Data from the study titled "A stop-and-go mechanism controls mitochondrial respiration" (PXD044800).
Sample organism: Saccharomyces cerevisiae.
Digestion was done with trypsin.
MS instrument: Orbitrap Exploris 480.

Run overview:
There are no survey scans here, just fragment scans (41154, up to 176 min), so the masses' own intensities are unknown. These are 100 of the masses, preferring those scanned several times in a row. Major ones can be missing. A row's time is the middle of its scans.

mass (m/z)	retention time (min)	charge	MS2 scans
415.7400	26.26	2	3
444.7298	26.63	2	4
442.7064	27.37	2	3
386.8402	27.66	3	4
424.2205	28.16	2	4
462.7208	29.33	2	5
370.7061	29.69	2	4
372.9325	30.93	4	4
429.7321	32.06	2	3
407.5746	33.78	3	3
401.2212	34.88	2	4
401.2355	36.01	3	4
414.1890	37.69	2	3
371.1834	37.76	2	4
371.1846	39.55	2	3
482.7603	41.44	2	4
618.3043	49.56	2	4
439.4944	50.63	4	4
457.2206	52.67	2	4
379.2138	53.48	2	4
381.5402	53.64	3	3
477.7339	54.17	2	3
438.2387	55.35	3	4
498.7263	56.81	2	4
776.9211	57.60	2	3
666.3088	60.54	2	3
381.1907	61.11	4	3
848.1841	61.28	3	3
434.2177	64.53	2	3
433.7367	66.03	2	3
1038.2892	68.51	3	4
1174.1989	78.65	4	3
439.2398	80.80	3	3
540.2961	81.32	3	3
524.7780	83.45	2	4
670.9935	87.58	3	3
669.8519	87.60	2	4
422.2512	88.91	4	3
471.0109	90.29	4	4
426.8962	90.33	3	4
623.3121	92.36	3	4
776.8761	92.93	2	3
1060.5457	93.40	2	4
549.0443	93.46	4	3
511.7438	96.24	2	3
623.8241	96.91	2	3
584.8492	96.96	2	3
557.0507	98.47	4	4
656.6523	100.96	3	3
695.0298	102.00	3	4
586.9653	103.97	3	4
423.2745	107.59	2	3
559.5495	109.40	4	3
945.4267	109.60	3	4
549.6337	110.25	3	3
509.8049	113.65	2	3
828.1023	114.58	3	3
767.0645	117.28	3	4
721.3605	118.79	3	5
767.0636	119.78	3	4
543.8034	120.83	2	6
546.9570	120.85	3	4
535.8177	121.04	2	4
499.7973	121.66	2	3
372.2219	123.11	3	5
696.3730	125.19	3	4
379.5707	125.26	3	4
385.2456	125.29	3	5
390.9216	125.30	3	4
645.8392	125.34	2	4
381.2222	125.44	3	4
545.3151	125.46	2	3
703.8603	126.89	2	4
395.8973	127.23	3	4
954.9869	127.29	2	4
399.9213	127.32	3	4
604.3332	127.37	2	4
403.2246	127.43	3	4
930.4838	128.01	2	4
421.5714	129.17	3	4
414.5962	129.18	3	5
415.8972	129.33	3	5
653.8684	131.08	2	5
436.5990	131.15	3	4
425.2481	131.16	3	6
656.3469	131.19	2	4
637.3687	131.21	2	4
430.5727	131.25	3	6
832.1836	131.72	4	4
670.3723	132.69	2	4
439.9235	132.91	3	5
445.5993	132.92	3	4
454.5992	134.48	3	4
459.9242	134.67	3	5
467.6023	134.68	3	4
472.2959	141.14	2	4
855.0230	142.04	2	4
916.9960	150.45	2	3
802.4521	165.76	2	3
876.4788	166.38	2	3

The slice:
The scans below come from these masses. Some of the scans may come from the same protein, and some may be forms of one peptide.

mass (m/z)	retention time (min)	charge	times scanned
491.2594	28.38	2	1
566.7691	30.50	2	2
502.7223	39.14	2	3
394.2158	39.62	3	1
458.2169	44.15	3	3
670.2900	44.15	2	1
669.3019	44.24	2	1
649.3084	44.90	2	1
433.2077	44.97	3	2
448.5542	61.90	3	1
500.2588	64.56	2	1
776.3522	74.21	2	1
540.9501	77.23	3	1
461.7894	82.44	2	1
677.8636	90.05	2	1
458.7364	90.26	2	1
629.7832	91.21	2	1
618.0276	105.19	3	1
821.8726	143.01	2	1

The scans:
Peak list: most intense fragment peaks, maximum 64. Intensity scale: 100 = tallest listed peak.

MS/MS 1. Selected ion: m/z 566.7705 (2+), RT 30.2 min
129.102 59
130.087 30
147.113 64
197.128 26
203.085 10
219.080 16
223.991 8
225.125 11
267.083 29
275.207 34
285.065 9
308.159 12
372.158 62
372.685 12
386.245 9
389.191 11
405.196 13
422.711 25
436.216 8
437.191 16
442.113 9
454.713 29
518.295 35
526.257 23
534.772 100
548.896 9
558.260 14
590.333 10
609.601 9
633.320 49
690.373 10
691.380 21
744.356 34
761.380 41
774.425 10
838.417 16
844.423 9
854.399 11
Peak assignments:
m/z 534.772: precursor-CH4SO++
m/z 147.113: y1+
m/z 372.158: b3+
m/z 129.102: y1-H2O+
m/z 633.320: y5+
m/z 761.380: y6+
m/z 518.295: y4+
m/z 275.207: y2+
m/z 744.356: y6-NH3+
m/z 130.087: y1-NH3+
m/z 454.713: y7++
m/z 197.128: a2+
m/z 422.711: y7-CH4SO++
m/z 558.260: precursor-NH3++
m/z 308.159: y5-H2O++
m/z 225.125: b2+
m/z 436.216: b4-CH4SO+
Best match: [Gln->pyro-Glu]-QLM[Oxidation]QDNEKK
Confidence in the match: secure, 99%
From: Mitochondrial inner membrane protein OXA1 (OXA1, P39952)

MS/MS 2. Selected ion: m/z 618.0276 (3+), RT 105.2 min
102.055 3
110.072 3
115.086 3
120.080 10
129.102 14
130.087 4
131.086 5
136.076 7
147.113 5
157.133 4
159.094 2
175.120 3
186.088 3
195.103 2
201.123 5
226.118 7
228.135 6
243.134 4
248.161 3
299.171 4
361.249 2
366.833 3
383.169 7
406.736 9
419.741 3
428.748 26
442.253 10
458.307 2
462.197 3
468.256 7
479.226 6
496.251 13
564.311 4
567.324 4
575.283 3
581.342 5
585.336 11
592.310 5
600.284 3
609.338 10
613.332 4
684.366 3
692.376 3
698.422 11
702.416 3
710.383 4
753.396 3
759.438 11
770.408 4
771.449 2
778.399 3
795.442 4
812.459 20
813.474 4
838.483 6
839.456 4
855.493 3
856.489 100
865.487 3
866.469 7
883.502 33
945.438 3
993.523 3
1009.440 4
Peak assignments:
m/z 856.489: y8+
m/z 883.502: b9+
m/z 428.748: y8++
m/z 812.459: b8+
m/z 129.102: y1-H2O+
m/z 496.251: int PGNNI
m/z 698.422: b7+
m/z 585.336: b6+
m/z 759.438: y7+
m/z 442.253: b9++
m/z 609.338: int PGNNIL
m/z 406.736: b8++
m/z 383.169: int PGNN
m/z 866.469: b9-NH3+
m/z 838.483: y8-H2O+
m/z 228.135: int IN
m/z 147.113: y1+
m/z 201.123: int SI
m/z 567.324: b6-H2O+
m/z 299.171: int INA
m/z 795.442: b8-NH3+
m/z 839.456: y8-NH3+
m/z 130.087: y1-NH3+
m/z 248.161: y2+
m/z 702.416: y6+
m/z 865.487: b9-H2O+
m/z 419.741: y8-H2O++
m/z 186.088: int AN
m/z 361.249: y3+
Best match: AKANSIINAIPGNNILTK
Confidence in the match: secure, 99%
From: ATP synthase subunit 4, mitochondrial (ATP4, P05626)

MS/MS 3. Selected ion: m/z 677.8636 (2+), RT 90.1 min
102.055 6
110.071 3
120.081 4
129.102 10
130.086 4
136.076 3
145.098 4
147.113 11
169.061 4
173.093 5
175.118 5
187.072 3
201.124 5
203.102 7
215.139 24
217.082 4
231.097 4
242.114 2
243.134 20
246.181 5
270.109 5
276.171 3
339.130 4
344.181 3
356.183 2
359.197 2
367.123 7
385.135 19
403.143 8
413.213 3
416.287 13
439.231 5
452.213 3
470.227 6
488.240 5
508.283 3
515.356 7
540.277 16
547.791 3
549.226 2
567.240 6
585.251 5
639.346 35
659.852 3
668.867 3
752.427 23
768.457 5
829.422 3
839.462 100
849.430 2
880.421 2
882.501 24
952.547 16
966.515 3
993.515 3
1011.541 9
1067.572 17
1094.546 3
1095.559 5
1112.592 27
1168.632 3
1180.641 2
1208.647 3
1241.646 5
Peak assignments:
m/z 1112.592: y11+
m/z 882.501: y9+
m/z 215.139: a2+
m/z 243.134: b2+
m/z 416.287: y4+
m/z 147.113: y1+
m/z 129.102: y1-H2O+
m/z 1011.541: y10+
m/z 515.356: y5+
m/z 102.055: Imm-E
m/z 768.457: y8+
m/z 1095.559: y11-NH3+
m/z 1241.646: y12+
m/z 246.181: y2+
m/z 130.086: y1-NH3+
m/z 668.867: precursor-H2O++
m/z 344.181: b3+
m/z 547.791: y11-H2O++
Best match: LETEND[Dehydrated]GVVGLVK
Confidence in the match: probable, 85%
From: Succinate dehydrogenase [ubiquinone] cytochrome b small subunit, mitochondrial (SDH4, P37298)

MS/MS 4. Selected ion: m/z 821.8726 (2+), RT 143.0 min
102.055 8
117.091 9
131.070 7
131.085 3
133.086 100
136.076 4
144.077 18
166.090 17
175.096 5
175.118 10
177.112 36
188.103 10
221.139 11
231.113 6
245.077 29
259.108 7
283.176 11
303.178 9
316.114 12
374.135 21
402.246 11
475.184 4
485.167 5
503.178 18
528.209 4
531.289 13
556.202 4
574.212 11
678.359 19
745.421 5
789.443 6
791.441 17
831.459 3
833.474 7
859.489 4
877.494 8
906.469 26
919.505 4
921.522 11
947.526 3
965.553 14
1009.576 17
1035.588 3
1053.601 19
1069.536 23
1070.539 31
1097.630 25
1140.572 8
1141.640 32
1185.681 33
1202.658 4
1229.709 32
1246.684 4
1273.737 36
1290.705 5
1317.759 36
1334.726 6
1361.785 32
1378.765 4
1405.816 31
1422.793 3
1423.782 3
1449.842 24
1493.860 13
Peak assignments:
m/z 906.469: y7+
m/z 1069.536: y8+
m/z 374.135: b3+
m/z 678.359: y5+
m/z 503.178: b4+
m/z 791.441: y6+
m/z 531.289: y4+
m/z 316.114: int DEA
m/z 574.212: b5+
m/z 402.246: y3+
m/z 175.118: y1+
m/z 303.178: y2+
m/z 102.055: Imm-E
m/z 1140.572: y9+
m/z 259.108: b2+
m/z 231.113: a2+
m/z 485.167: b4-H2O+
m/z 556.202: b5-H2O+
m/z 475.184: a4+
m/z 136.076: Imm-Y
Best match: [Glu->pyro-Glu]-EFDEAYDLFEVQR
Confidence in the match: favoured, 70%
From: Cytochrome c oxidase subunit 6, mitochondrial (COX6, P00427), if the peptide is right

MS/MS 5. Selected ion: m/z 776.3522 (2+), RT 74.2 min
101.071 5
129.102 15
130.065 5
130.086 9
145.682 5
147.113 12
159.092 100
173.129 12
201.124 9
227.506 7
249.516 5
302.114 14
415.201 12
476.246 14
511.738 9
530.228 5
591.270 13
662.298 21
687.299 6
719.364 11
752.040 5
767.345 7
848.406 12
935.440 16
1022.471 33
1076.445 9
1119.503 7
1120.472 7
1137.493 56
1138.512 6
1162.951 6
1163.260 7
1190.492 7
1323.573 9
Peak assignments:
m/z 159.092: Imm-W
m/z 1137.493: y10+
m/z 1022.471: y9+
m/z 662.298: y11++
m/z 935.440: y8+
m/z 129.102: y1-H2O+
m/z 302.114: int WD
m/z 476.246: y4+
m/z 591.270: y5+
m/z 848.406: y7+
m/z 147.113: y1+
m/z 415.201: b3+
m/z 719.364: y6+
m/z 511.738: y9++
m/z 1323.573: y11+
m/z 1076.445: b9+
m/z 130.086: y1-NH3+
m/z 201.124: a2+
m/z 767.345: precursor-H2O++
m/z 1120.472: y10-NH3+
m/z 1119.503: y10-H2O+
m/z 1190.492: b10+
m/z 101.071: Imm-Q
m/z 530.228: b4+
Best match: [Formyl]-SLWDSSEKDNSQK
Confidence in the match: probable, 85%
From: Succinate dehydrogenase [ubiquinone] cytochrome b small subunit, mitochondrial (SDH4, P37298)

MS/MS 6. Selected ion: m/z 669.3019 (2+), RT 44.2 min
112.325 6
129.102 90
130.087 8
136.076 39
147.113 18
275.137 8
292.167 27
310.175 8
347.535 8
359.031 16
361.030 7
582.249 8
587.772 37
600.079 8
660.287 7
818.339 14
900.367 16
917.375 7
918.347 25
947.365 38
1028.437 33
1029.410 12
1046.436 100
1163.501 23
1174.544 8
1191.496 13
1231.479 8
Peak assignments:
m/z 1046.436: y8+
m/z 129.102: y1-H2O+
m/z 136.076: Imm-Y
m/z 947.365: y7+
m/z 587.772: y9++
m/z 1028.437: b8+
m/z 292.167: b2+
m/z 1163.501: a9+
m/z 147.113: y1+
m/z 900.367: b7+
m/z 818.339: y6+
m/z 1191.496: b9+
m/z 1029.410: y8-NH3+
m/z 310.175: y2+
m/z 275.137: b2-NH3+
m/z 130.087: y1-NH3+
m/z 1174.544: y9+
m/z 660.287: precursor-H2O++
Best match: YKVENEDQYK with a sodium ion in place of a proton (+21.982 Da) (unlocalised)
Confidence in the match: probable, 90%
From: Cytochrome c oxidase subunit 6, mitochondrial (COX6, P00427)

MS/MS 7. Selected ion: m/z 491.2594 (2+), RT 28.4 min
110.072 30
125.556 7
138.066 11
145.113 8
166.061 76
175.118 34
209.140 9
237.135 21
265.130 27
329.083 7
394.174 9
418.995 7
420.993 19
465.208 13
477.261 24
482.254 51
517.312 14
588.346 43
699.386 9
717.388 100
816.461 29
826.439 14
Peak assignments:
m/z 717.388: y6+
m/z 166.061: b1+
m/z 482.254: precursor-H2O++
m/z 588.346: y5+
m/z 175.118: y1+
m/z 110.072: Imm-H
m/z 816.461: y7+
m/z 265.130: b2+
m/z 237.135: a2+
m/z 517.312: y4+
m/z 465.208: b4+
m/z 138.066: a1+
m/z 699.386: y6-H2O+
m/z 394.174: b3+
Best match: [Formyl]-HVEAVKDR
Confidence in the match: probable, 90%
From: ATP synthase subunit 4, mitochondrial (ATP4, P05626)

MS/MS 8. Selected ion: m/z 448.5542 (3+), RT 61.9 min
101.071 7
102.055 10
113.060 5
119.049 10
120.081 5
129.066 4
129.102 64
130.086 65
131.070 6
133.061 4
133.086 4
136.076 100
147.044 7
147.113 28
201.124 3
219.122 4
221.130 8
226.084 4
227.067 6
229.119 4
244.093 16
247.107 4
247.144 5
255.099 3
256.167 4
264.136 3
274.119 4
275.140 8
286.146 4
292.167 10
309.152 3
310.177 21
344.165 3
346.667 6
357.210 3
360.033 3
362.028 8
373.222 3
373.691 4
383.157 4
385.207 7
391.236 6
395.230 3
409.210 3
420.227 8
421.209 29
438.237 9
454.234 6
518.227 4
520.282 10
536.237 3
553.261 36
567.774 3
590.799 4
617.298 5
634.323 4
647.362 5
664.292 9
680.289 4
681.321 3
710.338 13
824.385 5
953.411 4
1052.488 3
Peak assignments: nothing assigned
Best match: unknown

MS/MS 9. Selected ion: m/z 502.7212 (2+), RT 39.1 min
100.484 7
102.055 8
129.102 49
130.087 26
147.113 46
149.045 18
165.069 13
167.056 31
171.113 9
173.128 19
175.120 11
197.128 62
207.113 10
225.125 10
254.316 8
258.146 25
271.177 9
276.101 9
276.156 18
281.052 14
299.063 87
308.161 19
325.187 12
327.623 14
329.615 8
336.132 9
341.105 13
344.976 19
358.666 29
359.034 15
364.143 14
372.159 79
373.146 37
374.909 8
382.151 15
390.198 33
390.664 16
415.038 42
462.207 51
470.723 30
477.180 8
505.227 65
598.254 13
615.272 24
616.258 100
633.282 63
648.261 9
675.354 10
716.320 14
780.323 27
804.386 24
Compared with scan 1, this peptide measures about 128.10 Da lighter. The peaks in common include that scan's b2+, b3+ and y1+. Moved by the same mass, divided by the ion's charge: scan 1's y4+ to 390.198 (y3+ here), y5+ to 505.227 (y4+ here), y6+ to 633.282 (y5+ here), y7++ to 390.664 (y6++ here).
Peak assignments:
m/z 616.258: y5-NH3+
m/z 372.159: b3+
m/z 505.227: y4+
m/z 633.282: y5+
m/z 197.128: a2+
m/z 129.102: y1-H2O+
m/z 147.113: y1+
m/z 390.198: y3+
m/z 470.723: precursor-CH4SO++
m/z 358.666: y6-CH4SO++
m/z 780.323: y6+
m/z 130.087: y1-NH3+
m/z 258.146: y2-H2O+
m/z 615.272: y5-H2O+
m/z 308.161: b3-CH4SO+
m/z 276.156: y2+
m/z 390.664: y6++
m/z 382.151: y6-NH3++
m/z 716.320: y6-CH4SO+
m/z 207.113: b2-H2O+
m/z 225.125: b2+
m/z 276.101: int M[Oxidation]Q
m/z 102.055: Imm-E
Best match: [Gln->pyro-Glu]-QLM[Oxidation]QDNEK
Confidence in the match: secure, 99%
From: Mitochondrial inner membrane protein OXA1 (OXA1, P39952)

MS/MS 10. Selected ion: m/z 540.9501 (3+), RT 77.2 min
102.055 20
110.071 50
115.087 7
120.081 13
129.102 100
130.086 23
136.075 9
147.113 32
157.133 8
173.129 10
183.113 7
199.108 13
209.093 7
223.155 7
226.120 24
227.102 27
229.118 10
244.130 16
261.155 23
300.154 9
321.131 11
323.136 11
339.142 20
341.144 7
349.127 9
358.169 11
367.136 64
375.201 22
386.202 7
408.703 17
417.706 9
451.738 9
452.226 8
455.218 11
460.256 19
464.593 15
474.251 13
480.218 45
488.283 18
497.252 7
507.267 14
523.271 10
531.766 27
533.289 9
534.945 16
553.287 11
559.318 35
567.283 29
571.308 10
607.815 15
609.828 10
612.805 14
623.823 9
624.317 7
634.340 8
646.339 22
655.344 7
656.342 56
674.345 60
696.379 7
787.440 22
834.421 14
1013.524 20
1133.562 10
Peak assignments:
m/z 129.102: y1-H2O+
m/z 367.136: b3+
m/z 674.345: y6+
m/z 656.342: y6-H2O+
m/z 110.071: Imm-H
m/z 480.218: b4+
m/z 559.318: y5+
m/z 147.113: y1+
m/z 567.283: b10++
m/z 227.102: int PE
m/z 531.766: b9++
m/z 261.155: y2+
m/z 130.086: y1-NH3+
m/z 375.201: y3+
m/z 787.440: y7+
m/z 102.055: Imm-E
m/z 339.142: a3+
m/z 1013.524: y9+
m/z 488.283: y4+
m/z 408.703: b7-H2O++
m/z 244.130: y2-NH3+
m/z 534.945: precursor-H2O+++
m/z 464.593: y12+++
m/z 507.267: y9++
m/z 834.421: b7+
m/z 474.251: b8++
m/z 199.108: int PE-CO
m/z 358.169: y3-NH3+
m/z 571.308: y10++
m/z 1133.562: b10+
m/z 229.118: int LD
m/z 417.706: b7++
m/z 349.127: b3-H2O+
m/z 300.154: int LDA
m/z 623.823: b11++
m/z 452.226: a4+
m/z 696.379: y12++
m/z 209.093: int PE-H2O
Best match: [Formyl]-NSHIKPELDALNNK
Confidence in the match: probable, 85%
From: Mitochondrial inner membrane protein OXA1 (OXA1, P39952)

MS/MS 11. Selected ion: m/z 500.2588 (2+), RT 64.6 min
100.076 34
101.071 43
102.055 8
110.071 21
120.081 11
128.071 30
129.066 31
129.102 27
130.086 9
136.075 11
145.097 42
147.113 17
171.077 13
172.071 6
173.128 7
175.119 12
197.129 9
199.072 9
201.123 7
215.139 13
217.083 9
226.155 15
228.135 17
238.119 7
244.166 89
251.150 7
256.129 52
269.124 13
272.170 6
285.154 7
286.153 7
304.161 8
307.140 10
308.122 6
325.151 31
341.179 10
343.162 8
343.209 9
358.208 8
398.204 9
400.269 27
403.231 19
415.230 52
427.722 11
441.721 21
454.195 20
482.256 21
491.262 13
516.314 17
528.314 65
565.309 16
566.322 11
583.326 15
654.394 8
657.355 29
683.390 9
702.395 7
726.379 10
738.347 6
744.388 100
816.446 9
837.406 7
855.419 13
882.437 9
Peak assignments:
m/z 744.388: y7+
m/z 244.166: y2+
m/z 528.314: y5+
m/z 256.129: b2+
m/z 415.230: y4+
m/z 101.071: Imm-Q
m/z 100.076: a1+
m/z 325.151: b3-H2O+
m/z 128.071: b1+
m/z 657.355: y6+
m/z 129.102: y1-H2O+
m/z 454.195: b4-H2O+
m/z 228.135: a2+
m/z 147.113: y1+
m/z 226.155: y2-H2O+
m/z 269.124: int GNP
m/z 855.419: y8-NH3+
m/z 427.722: y8-H2O++
m/z 341.179: y3-NH3+
m/z 726.379: y7-H2O+
m/z 398.204: y4-NH3+
m/z 217.083: int SE
m/z 199.072: int SE-H2O
m/z 130.086: y1-NH3+
m/z 358.208: y3+
m/z 102.055: Imm-E
m/z 343.162: b3+
m/z 285.154: int LGN
m/z 238.119: b2-H2O+
m/z 172.071: int GN
m/z 738.347: b7-H2O+
Best match: [Formyl]-VQSELGNPK
Confidence in the match: probable, 90%
From: ATP synthase subunit 4, mitochondrial (ATP4, P05626)

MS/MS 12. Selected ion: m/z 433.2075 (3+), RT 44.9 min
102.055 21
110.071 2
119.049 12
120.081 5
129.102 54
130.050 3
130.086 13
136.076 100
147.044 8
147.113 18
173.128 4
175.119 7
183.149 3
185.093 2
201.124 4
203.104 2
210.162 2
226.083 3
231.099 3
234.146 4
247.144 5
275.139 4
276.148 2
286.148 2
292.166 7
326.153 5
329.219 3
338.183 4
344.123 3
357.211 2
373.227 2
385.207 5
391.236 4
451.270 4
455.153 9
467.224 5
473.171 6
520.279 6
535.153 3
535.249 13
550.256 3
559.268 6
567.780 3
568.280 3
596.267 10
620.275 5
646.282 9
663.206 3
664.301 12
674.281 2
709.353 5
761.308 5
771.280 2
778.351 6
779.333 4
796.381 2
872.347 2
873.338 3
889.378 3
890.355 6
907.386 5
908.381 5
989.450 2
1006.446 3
Against scan 6, the neutral mass is about 39.99 Da lighter. Shared peaks include scan 6's b2+ and y1+. Moved by the same mass, divided by the ion's charge: scan 6's y6+ to 778.351, y7+ to 907.386, y8+ to 1006.446, y9++ to 567.780.
Peak assignments:
m/z 136.076: Imm-Y
m/z 129.102: y1-H2O+
m/z 102.055: Imm-E
m/z 147.113: y1+
m/z 130.086: y1-NH3+
m/z 535.249: y4+
m/z 664.301: y5+
m/z 646.282: y5-H2O+
m/z 292.166: b2+
m/z 778.351: y6+
m/z 520.279: b4+
m/z 559.268: y9-NH3++
m/z 890.355: y7-NH3+
m/z 907.386: y7+
m/z 761.308: y6-NH3+
m/z 391.236: b3+
m/z 275.139: b2-NH3+
m/z 568.280: y9++ isotope
m/z 567.780: y9++
m/z 226.083: int D[Dehydrated]Q
m/z 1006.446: y8+
m/z 889.378: y7-H2O+
m/z 373.227: b3-H2O+
Best match: YKVENED[Dehydrated]QYK
Confidence in the match: probable, 85%
From: Cytochrome c oxidase subunit 6, mitochondrial (COX6, P00427)

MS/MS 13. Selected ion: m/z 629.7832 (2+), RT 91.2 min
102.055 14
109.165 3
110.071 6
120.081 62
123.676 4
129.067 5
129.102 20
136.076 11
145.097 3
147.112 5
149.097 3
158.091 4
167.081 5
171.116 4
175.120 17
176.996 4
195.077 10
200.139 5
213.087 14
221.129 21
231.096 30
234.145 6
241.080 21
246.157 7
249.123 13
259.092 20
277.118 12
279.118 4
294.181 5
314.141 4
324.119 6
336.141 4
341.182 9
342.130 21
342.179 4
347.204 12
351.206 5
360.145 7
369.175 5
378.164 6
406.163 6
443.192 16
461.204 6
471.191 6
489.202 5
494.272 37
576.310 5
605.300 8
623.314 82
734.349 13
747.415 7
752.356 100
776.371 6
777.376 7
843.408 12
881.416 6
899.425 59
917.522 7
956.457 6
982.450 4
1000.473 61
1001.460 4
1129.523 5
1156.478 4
Peak assignments:
m/z 752.356: y6+
m/z 623.314: y5+
m/z 120.081: Imm-F
m/z 1000.473: y8+
m/z 899.425: y7+
m/z 494.272: y4+
m/z 231.096: a2+
m/z 241.080: b2-H2O+
m/z 221.129: int TF-CO
m/z 342.130: b3-H2O+
m/z 259.092: b2+
m/z 175.120: y1+
m/z 102.055: a1+
m/z 249.123: int TF
m/z 734.349: y6-H2O+
m/z 347.204: y3+
m/z 277.118: int FE
m/z 605.300: y5-H2O+
m/z 246.157: y2+
m/z 360.145: b3+
m/z 406.163: int FEE
m/z 378.164: int ETF
m/z 881.416: y7-H2O+
m/z 489.202: b4-H2O+
m/z 1129.523: y9+
m/z 158.091: y1-NH3+
m/z 982.450: y8-H2O+
Best match: EETFEEFTAR
Confidence in the match: secure, 99%
From: Cytochrome c oxidase subunit 6, mitochondrial (COX6, P00427)

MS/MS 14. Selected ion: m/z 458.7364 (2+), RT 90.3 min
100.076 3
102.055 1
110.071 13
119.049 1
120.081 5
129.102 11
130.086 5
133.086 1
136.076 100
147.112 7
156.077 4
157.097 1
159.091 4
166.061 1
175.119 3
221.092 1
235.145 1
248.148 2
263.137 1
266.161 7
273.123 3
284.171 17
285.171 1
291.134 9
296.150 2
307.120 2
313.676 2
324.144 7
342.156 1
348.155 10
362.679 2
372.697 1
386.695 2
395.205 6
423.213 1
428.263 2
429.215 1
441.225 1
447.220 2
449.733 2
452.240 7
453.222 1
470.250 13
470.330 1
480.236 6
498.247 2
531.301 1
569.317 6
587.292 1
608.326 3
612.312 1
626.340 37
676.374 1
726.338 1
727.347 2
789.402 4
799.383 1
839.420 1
Peak assignments:
m/z 136.076: Imm-Y
m/z 626.340: y5+
m/z 284.171: y2+
m/z 470.250: y3+
m/z 110.071: Imm-H
m/z 129.102: y1-H2O+
m/z 348.155: b3+
m/z 291.134: b2+
m/z 324.144: int WH
m/z 266.161: y2-H2O+
m/z 147.112: y1+
m/z 452.240: y3-H2O+
m/z 480.236: int GVWH
m/z 395.205: y6++
m/z 569.317: y4+
m/z 130.086: y1-NH3+
m/z 159.091: Imm-W
m/z 789.402: y6+
m/z 273.123: b2-H2O+
m/z 100.076: a1+
m/z 296.150: int WH-CO
m/z 313.676: y5++
m/z 386.695: y6-NH3++
m/z 449.733: precursor-H2O++
m/z 447.220: b4+
m/z 221.092: int YG
m/z 263.137: a2+
m/z 429.215: b4-H2O+
m/z 423.213: int VWH
m/z 157.097: int GV
m/z 453.222: y3-NH3+
Best match: [Formyl]-VYGVWHK
Confidence in the match: probable, 90%
From: Succinate dehydrogenase [ubiquinone] cytochrome b small subunit, mitochondrial (SDH4, P37298)

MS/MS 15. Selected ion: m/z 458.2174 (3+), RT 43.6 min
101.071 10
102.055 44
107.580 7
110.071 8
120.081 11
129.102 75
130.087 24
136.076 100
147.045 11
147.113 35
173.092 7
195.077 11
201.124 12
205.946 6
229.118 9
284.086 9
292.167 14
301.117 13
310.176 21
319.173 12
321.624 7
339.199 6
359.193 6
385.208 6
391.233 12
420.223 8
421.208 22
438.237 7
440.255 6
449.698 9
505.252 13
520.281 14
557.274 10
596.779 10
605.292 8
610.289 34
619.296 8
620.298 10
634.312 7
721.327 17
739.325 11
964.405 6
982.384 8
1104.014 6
Against scan 6, this peptide measures about 35.04 Da heavier. Recurring here: scan 6's b2+, y1+ and y2+. Shifted by that mass, divided by the ion's charge: that scan's y9++ to 605.292.
Peak assignments:
m/z 136.076: Imm-Y
m/z 129.102: y1-H2O+
m/z 102.055: Imm-E
m/z 147.113: y1+
m/z 610.289: y4+
m/z 130.087: y1-NH3+
m/z 421.208: y3-NH3+
m/z 310.176: y2+
m/z 721.327: y5-H2O+
m/z 292.167: b2+
m/z 520.281: b4+
m/z 301.117: int D[Carbamidomethyl]Q
m/z 391.233: b3+
m/z 201.124: int VE-CO
m/z 739.325: y5+
m/z 596.779: y9-NH3++
m/z 101.071: Imm-Q
m/z 229.118: int VE
m/z 605.292: y9++
m/z 420.223: y3-H2O+
m/z 634.312: b5+
m/z 438.237: y3+
m/z 964.405: y7-H2O+
Best match: YKVENED[Carbamidomethyl]QYK
Confidence in the match: favoured, 70%
From: Cytochrome c oxidase subunit 6, mitochondrial (COX6, P00427), if the peptide is right

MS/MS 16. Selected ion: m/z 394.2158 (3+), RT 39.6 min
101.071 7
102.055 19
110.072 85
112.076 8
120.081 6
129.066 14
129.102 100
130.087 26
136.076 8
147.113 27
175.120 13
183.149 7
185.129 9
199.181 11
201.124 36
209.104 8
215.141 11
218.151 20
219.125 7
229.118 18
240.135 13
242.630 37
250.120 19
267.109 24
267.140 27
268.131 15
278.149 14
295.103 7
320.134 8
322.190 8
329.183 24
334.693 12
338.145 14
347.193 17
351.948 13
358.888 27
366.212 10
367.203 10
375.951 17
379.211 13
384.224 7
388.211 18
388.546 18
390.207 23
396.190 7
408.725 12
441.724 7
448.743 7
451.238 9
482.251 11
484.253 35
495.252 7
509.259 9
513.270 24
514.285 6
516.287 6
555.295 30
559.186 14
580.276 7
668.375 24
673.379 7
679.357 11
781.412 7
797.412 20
Peak assignments:
m/z 129.102: y1-H2O+
m/z 110.072: Imm-H
m/z 242.630: y4++
m/z 201.124: y2-NH3+
m/z 484.253: y4+
m/z 555.295: y5+
m/z 147.113: y1+
m/z 267.140: b2-H2O+
m/z 130.087: y1-NH3+
m/z 668.375: y6+
m/z 329.183: y3-H2O+
m/z 267.109: int HE
m/z 513.270: b4+
m/z 390.207: y7-H2O++
m/z 218.151: y2+
m/z 797.412: y7+
m/z 102.055: Imm-E
m/z 388.546: precursor-NH3+++
m/z 388.211: precursor-H2O+++
m/z 229.118: int VE
m/z 347.193: y3+
m/z 268.131: b2-NH3+
m/z 278.149: y5++
m/z 338.145: int AHE
m/z 129.066: a1+
m/z 408.725: b7-H2O++
m/z 334.693: y6++
m/z 482.251: b8++
m/z 366.212: b3-H2O+
m/z 367.203: b3-NH3+
m/z 509.259: b9-NH3++
m/z 185.129: int LA
m/z 320.134: int AHE-H2O
m/z 322.190: int LAH
m/z 209.104: int AH
m/z 448.743: y8++
m/z 495.252: b4-H2O+
m/z 101.071: Imm-Q
m/z 384.224: b3+
Best match: [Formyl]-QKVELAHEAK
Confidence in the match: favoured, 70%
Not ruled out: QK[Formyl]VELAHEAK, outside chance, 20%
From: ATP synthase subunit 4, mitochondrial (ATP4, P05626)

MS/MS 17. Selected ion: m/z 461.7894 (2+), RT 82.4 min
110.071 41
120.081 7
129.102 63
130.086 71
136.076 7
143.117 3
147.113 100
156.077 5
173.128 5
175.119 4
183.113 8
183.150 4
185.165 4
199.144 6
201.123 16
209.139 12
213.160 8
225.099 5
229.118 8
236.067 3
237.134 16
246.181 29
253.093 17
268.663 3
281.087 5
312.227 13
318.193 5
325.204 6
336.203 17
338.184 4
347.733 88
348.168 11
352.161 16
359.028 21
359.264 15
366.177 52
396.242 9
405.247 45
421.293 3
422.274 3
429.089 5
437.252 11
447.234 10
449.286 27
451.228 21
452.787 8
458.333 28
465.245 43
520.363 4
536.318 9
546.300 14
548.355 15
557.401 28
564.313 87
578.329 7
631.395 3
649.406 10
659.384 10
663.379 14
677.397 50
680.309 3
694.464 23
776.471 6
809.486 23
Peak assignments:
m/z 147.113: y1+
m/z 347.733: y6++
m/z 130.086: y1-NH3+
m/z 129.102: y1-H2O+
m/z 366.177: b3+
m/z 405.247: y7++
m/z 110.071: Imm-H
m/z 557.401: y5+
m/z 809.486: y7+
m/z 694.464: y6+
m/z 253.093: int DH
m/z 201.123: a2+
m/z 663.379: b6+
m/z 348.168: b3-H2O+
m/z 396.242: y7-H2O++
m/z 229.118: b2+
m/z 452.787: precursor-H2O++
m/z 776.471: b7+
m/z 225.099: int DH-CO
m/z 338.184: a3+
Best match: LDHILAIK
Confidence in the match: probable, 95%
From: Uncharacterized protein YDR179W-A (YDR179W-A, Q03983)

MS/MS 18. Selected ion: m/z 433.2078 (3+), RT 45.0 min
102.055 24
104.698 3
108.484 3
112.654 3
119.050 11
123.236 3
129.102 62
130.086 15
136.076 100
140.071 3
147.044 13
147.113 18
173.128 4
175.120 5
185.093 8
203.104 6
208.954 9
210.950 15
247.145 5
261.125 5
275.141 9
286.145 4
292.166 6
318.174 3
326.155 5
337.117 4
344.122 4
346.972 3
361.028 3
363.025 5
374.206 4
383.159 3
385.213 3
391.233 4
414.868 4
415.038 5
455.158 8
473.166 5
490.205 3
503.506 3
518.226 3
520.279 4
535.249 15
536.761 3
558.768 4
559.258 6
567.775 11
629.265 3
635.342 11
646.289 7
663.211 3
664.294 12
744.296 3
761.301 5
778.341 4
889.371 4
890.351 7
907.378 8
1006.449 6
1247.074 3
The same precursor as scan 12 and at about the same time. Shared peaks include that scan's b4+, y1+, y4+, y5+, y6+, y7+, y8+ and y9++.
Peak assignments:
m/z 136.076: Imm-Y
m/z 129.102: y1-H2O+
m/z 102.055: Imm-E
m/z 147.113: y1+
m/z 535.249: y4+
m/z 130.086: y1-NH3+
m/z 664.294: y5+
m/z 567.775: y9++
m/z 275.141: b2-NH3+
m/z 907.378: y7+
m/z 890.351: y7-NH3+
m/z 646.289: y5-H2O+
m/z 292.166: b2+
m/z 559.258: y9-NH3++
m/z 1006.449: y8+
m/z 761.301: y6-NH3+
m/z 778.341: y6+
m/z 374.206: b3-NH3+
m/z 391.233: b3+
m/z 889.371: y7-H2O+
m/z 558.768: y9-H2O++
m/z 520.279: b4+
m/z 518.226: y4-NH3+
Best match: YKVENED[Dehydrated]QYK
Confidence in the match: probable, 85%
From: Cytochrome c oxidase subunit 6, mitochondrial (COX6, P00427)

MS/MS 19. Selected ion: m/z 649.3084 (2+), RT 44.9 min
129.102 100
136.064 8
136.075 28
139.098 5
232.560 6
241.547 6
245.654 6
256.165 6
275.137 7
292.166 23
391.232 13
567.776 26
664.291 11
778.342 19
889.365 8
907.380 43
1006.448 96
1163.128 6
The same neutral mass as scan 18, at another charge and at about the same time. Recurring here: scan 18's b2+, b3+, y5+, y6+, y7+, y8+ and y9++.
Peak assignments:
m/z 129.102: y1-H2O+
m/z 1006.448: y8+
m/z 907.380: y7+
m/z 136.075: Imm-Y
m/z 567.776: y9++
m/z 292.166: b2+
m/z 778.342: y6+
m/z 391.232: b3+
m/z 664.291: y5+
m/z 889.365: y7-H2O+
m/z 275.137: b2-NH3+
Best match: YKVENED[Dehydrated]QYK
Confidence in the match: uncertain, 60%
Not ruled out: YKVENE[Dehydrated]DQYK, outside chance, 30%
From: Cytochrome c oxidase subunit 6, mitochondrial (COX6, P00427)

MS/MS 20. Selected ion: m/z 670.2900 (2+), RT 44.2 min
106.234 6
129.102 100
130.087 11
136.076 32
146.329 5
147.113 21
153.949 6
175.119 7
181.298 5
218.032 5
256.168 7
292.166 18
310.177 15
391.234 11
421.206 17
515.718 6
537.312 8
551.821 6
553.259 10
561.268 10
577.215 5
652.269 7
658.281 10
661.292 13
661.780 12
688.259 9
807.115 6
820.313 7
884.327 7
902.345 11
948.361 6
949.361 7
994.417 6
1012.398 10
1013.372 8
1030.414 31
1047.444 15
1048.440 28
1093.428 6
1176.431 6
Compared with scan 6, the neutral mass is about 1.98 Da heavier. Shared peaks include that scan's b2+, y1+ and y2+. Shifted by that mass: scan 6's b7+ to 902.345, b8+ to 1030.414, y7+ to 949.361.
Peak assignments:
m/z 129.102: y1-H2O+
m/z 136.076: Imm-Y
m/z 1030.414: b8+
m/z 147.113: y1+
m/z 292.166: b2+
m/z 421.206: y3-NH3+
m/z 310.177: y2+
m/z 661.292: precursor-H2O++
m/z 661.780: precursor-NH3++
m/z 130.087: y1-NH3+
m/z 391.234: b3+
m/z 902.345: b7+
m/z 553.259: y4+
m/z 658.281: b5+
m/z 1012.398: b8-H2O+
m/z 1013.372: b8-NH3+
m/z 949.361: y7+
m/z 884.327: b7-H2O+
m/z 1176.431: b9-NH3+
Best match: YKVENEDQYK plus an aluminium ion in place of three protons (+23.958 Da), site not determined
Confidence in the match: probable, 90%
From: Cytochrome c oxidase subunit 6, mitochondrial (COX6, P00427)

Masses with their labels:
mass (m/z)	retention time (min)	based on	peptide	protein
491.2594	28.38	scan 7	[Formyl]-HVEAVKDR	ATP4
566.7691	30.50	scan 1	[Gln->pyro-Glu]-QLM[Oxidation]QDNEKK	OXA1
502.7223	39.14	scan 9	[Gln->pyro-Glu]-QLM[Oxidation]QDNEK	OXA1
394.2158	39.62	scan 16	[Formyl]-QKVELAHEAK (site uncertain)	ATP4
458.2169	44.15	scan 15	YKVENED[Carbamidomethyl]QYK (uncertain)	COX6, if the peptide is right
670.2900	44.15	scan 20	YKVENEDQYK with an aluminium ion in place of three protons (+23.958 Da); the site is not settled	COX6
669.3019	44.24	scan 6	YKVENEDQYK, carrying a sodium ion in place of a proton (+21.982 Da) at an undetermined site	COX6
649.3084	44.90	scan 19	YKVENED[Dehydrated]QYK (site uncertain)	COX6
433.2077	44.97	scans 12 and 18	YKVENED[Dehydrated]QYK	COX6
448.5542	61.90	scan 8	no label	-
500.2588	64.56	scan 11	[Formyl]-VQSELGNPK	ATP4
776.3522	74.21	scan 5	[Formyl]-SLWDSSEKDNSQK	SDH4
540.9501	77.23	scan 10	[Formyl]-NSHIKPELDALNNK	OXA1
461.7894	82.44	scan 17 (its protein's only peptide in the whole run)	LDHILAIK	YDR179W-A (rests on one peptide)
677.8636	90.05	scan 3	LETEND[Dehydrated]GVVGLVK	SDH4
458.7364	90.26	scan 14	[Formyl]-VYGVWHK	SDH4
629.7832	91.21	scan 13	EETFEEFTAR	COX6
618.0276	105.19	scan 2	AKANSIINAIPGNNILTK	ATP4
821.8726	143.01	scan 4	[Glu->pyro-Glu]-EFDEAYDLFEVQR (uncertain)	COX6, if the peptide is right

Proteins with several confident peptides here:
- Scans 1, 9 and 10: 3 peptides of Mitochondrial inner membrane protein OXA1 (OXA1, P39952). These scans cover residues 157-170 and 367-375 of its 402 residues.
- Scans 2, 7, 11 and 16: 4 peptides of ATP synthase subunit 4, mitochondrial (ATP4, P05626). These scans cover residues 48-65, 134-141, 177-186 and 215-223 of its 244 residues.
- Scans 3, 5 and 14: 3 peptides of Succinate dehydrogenase [ubiquinone] cytochrome b small subunit, mitochondrial (SDH4, P37298). These scans cover residues 125-131 and 151-176 of its 181 residues.
- Scans 6, 12, 13, 18, 19 and 20: 2 peptides of Cytochrome c oxidase subunit 6, mitochondrial (COX6, P00427). These scans cover residues 46-55 and 113-122 of its 148 residues. Scans 4 and 15 may belong here too.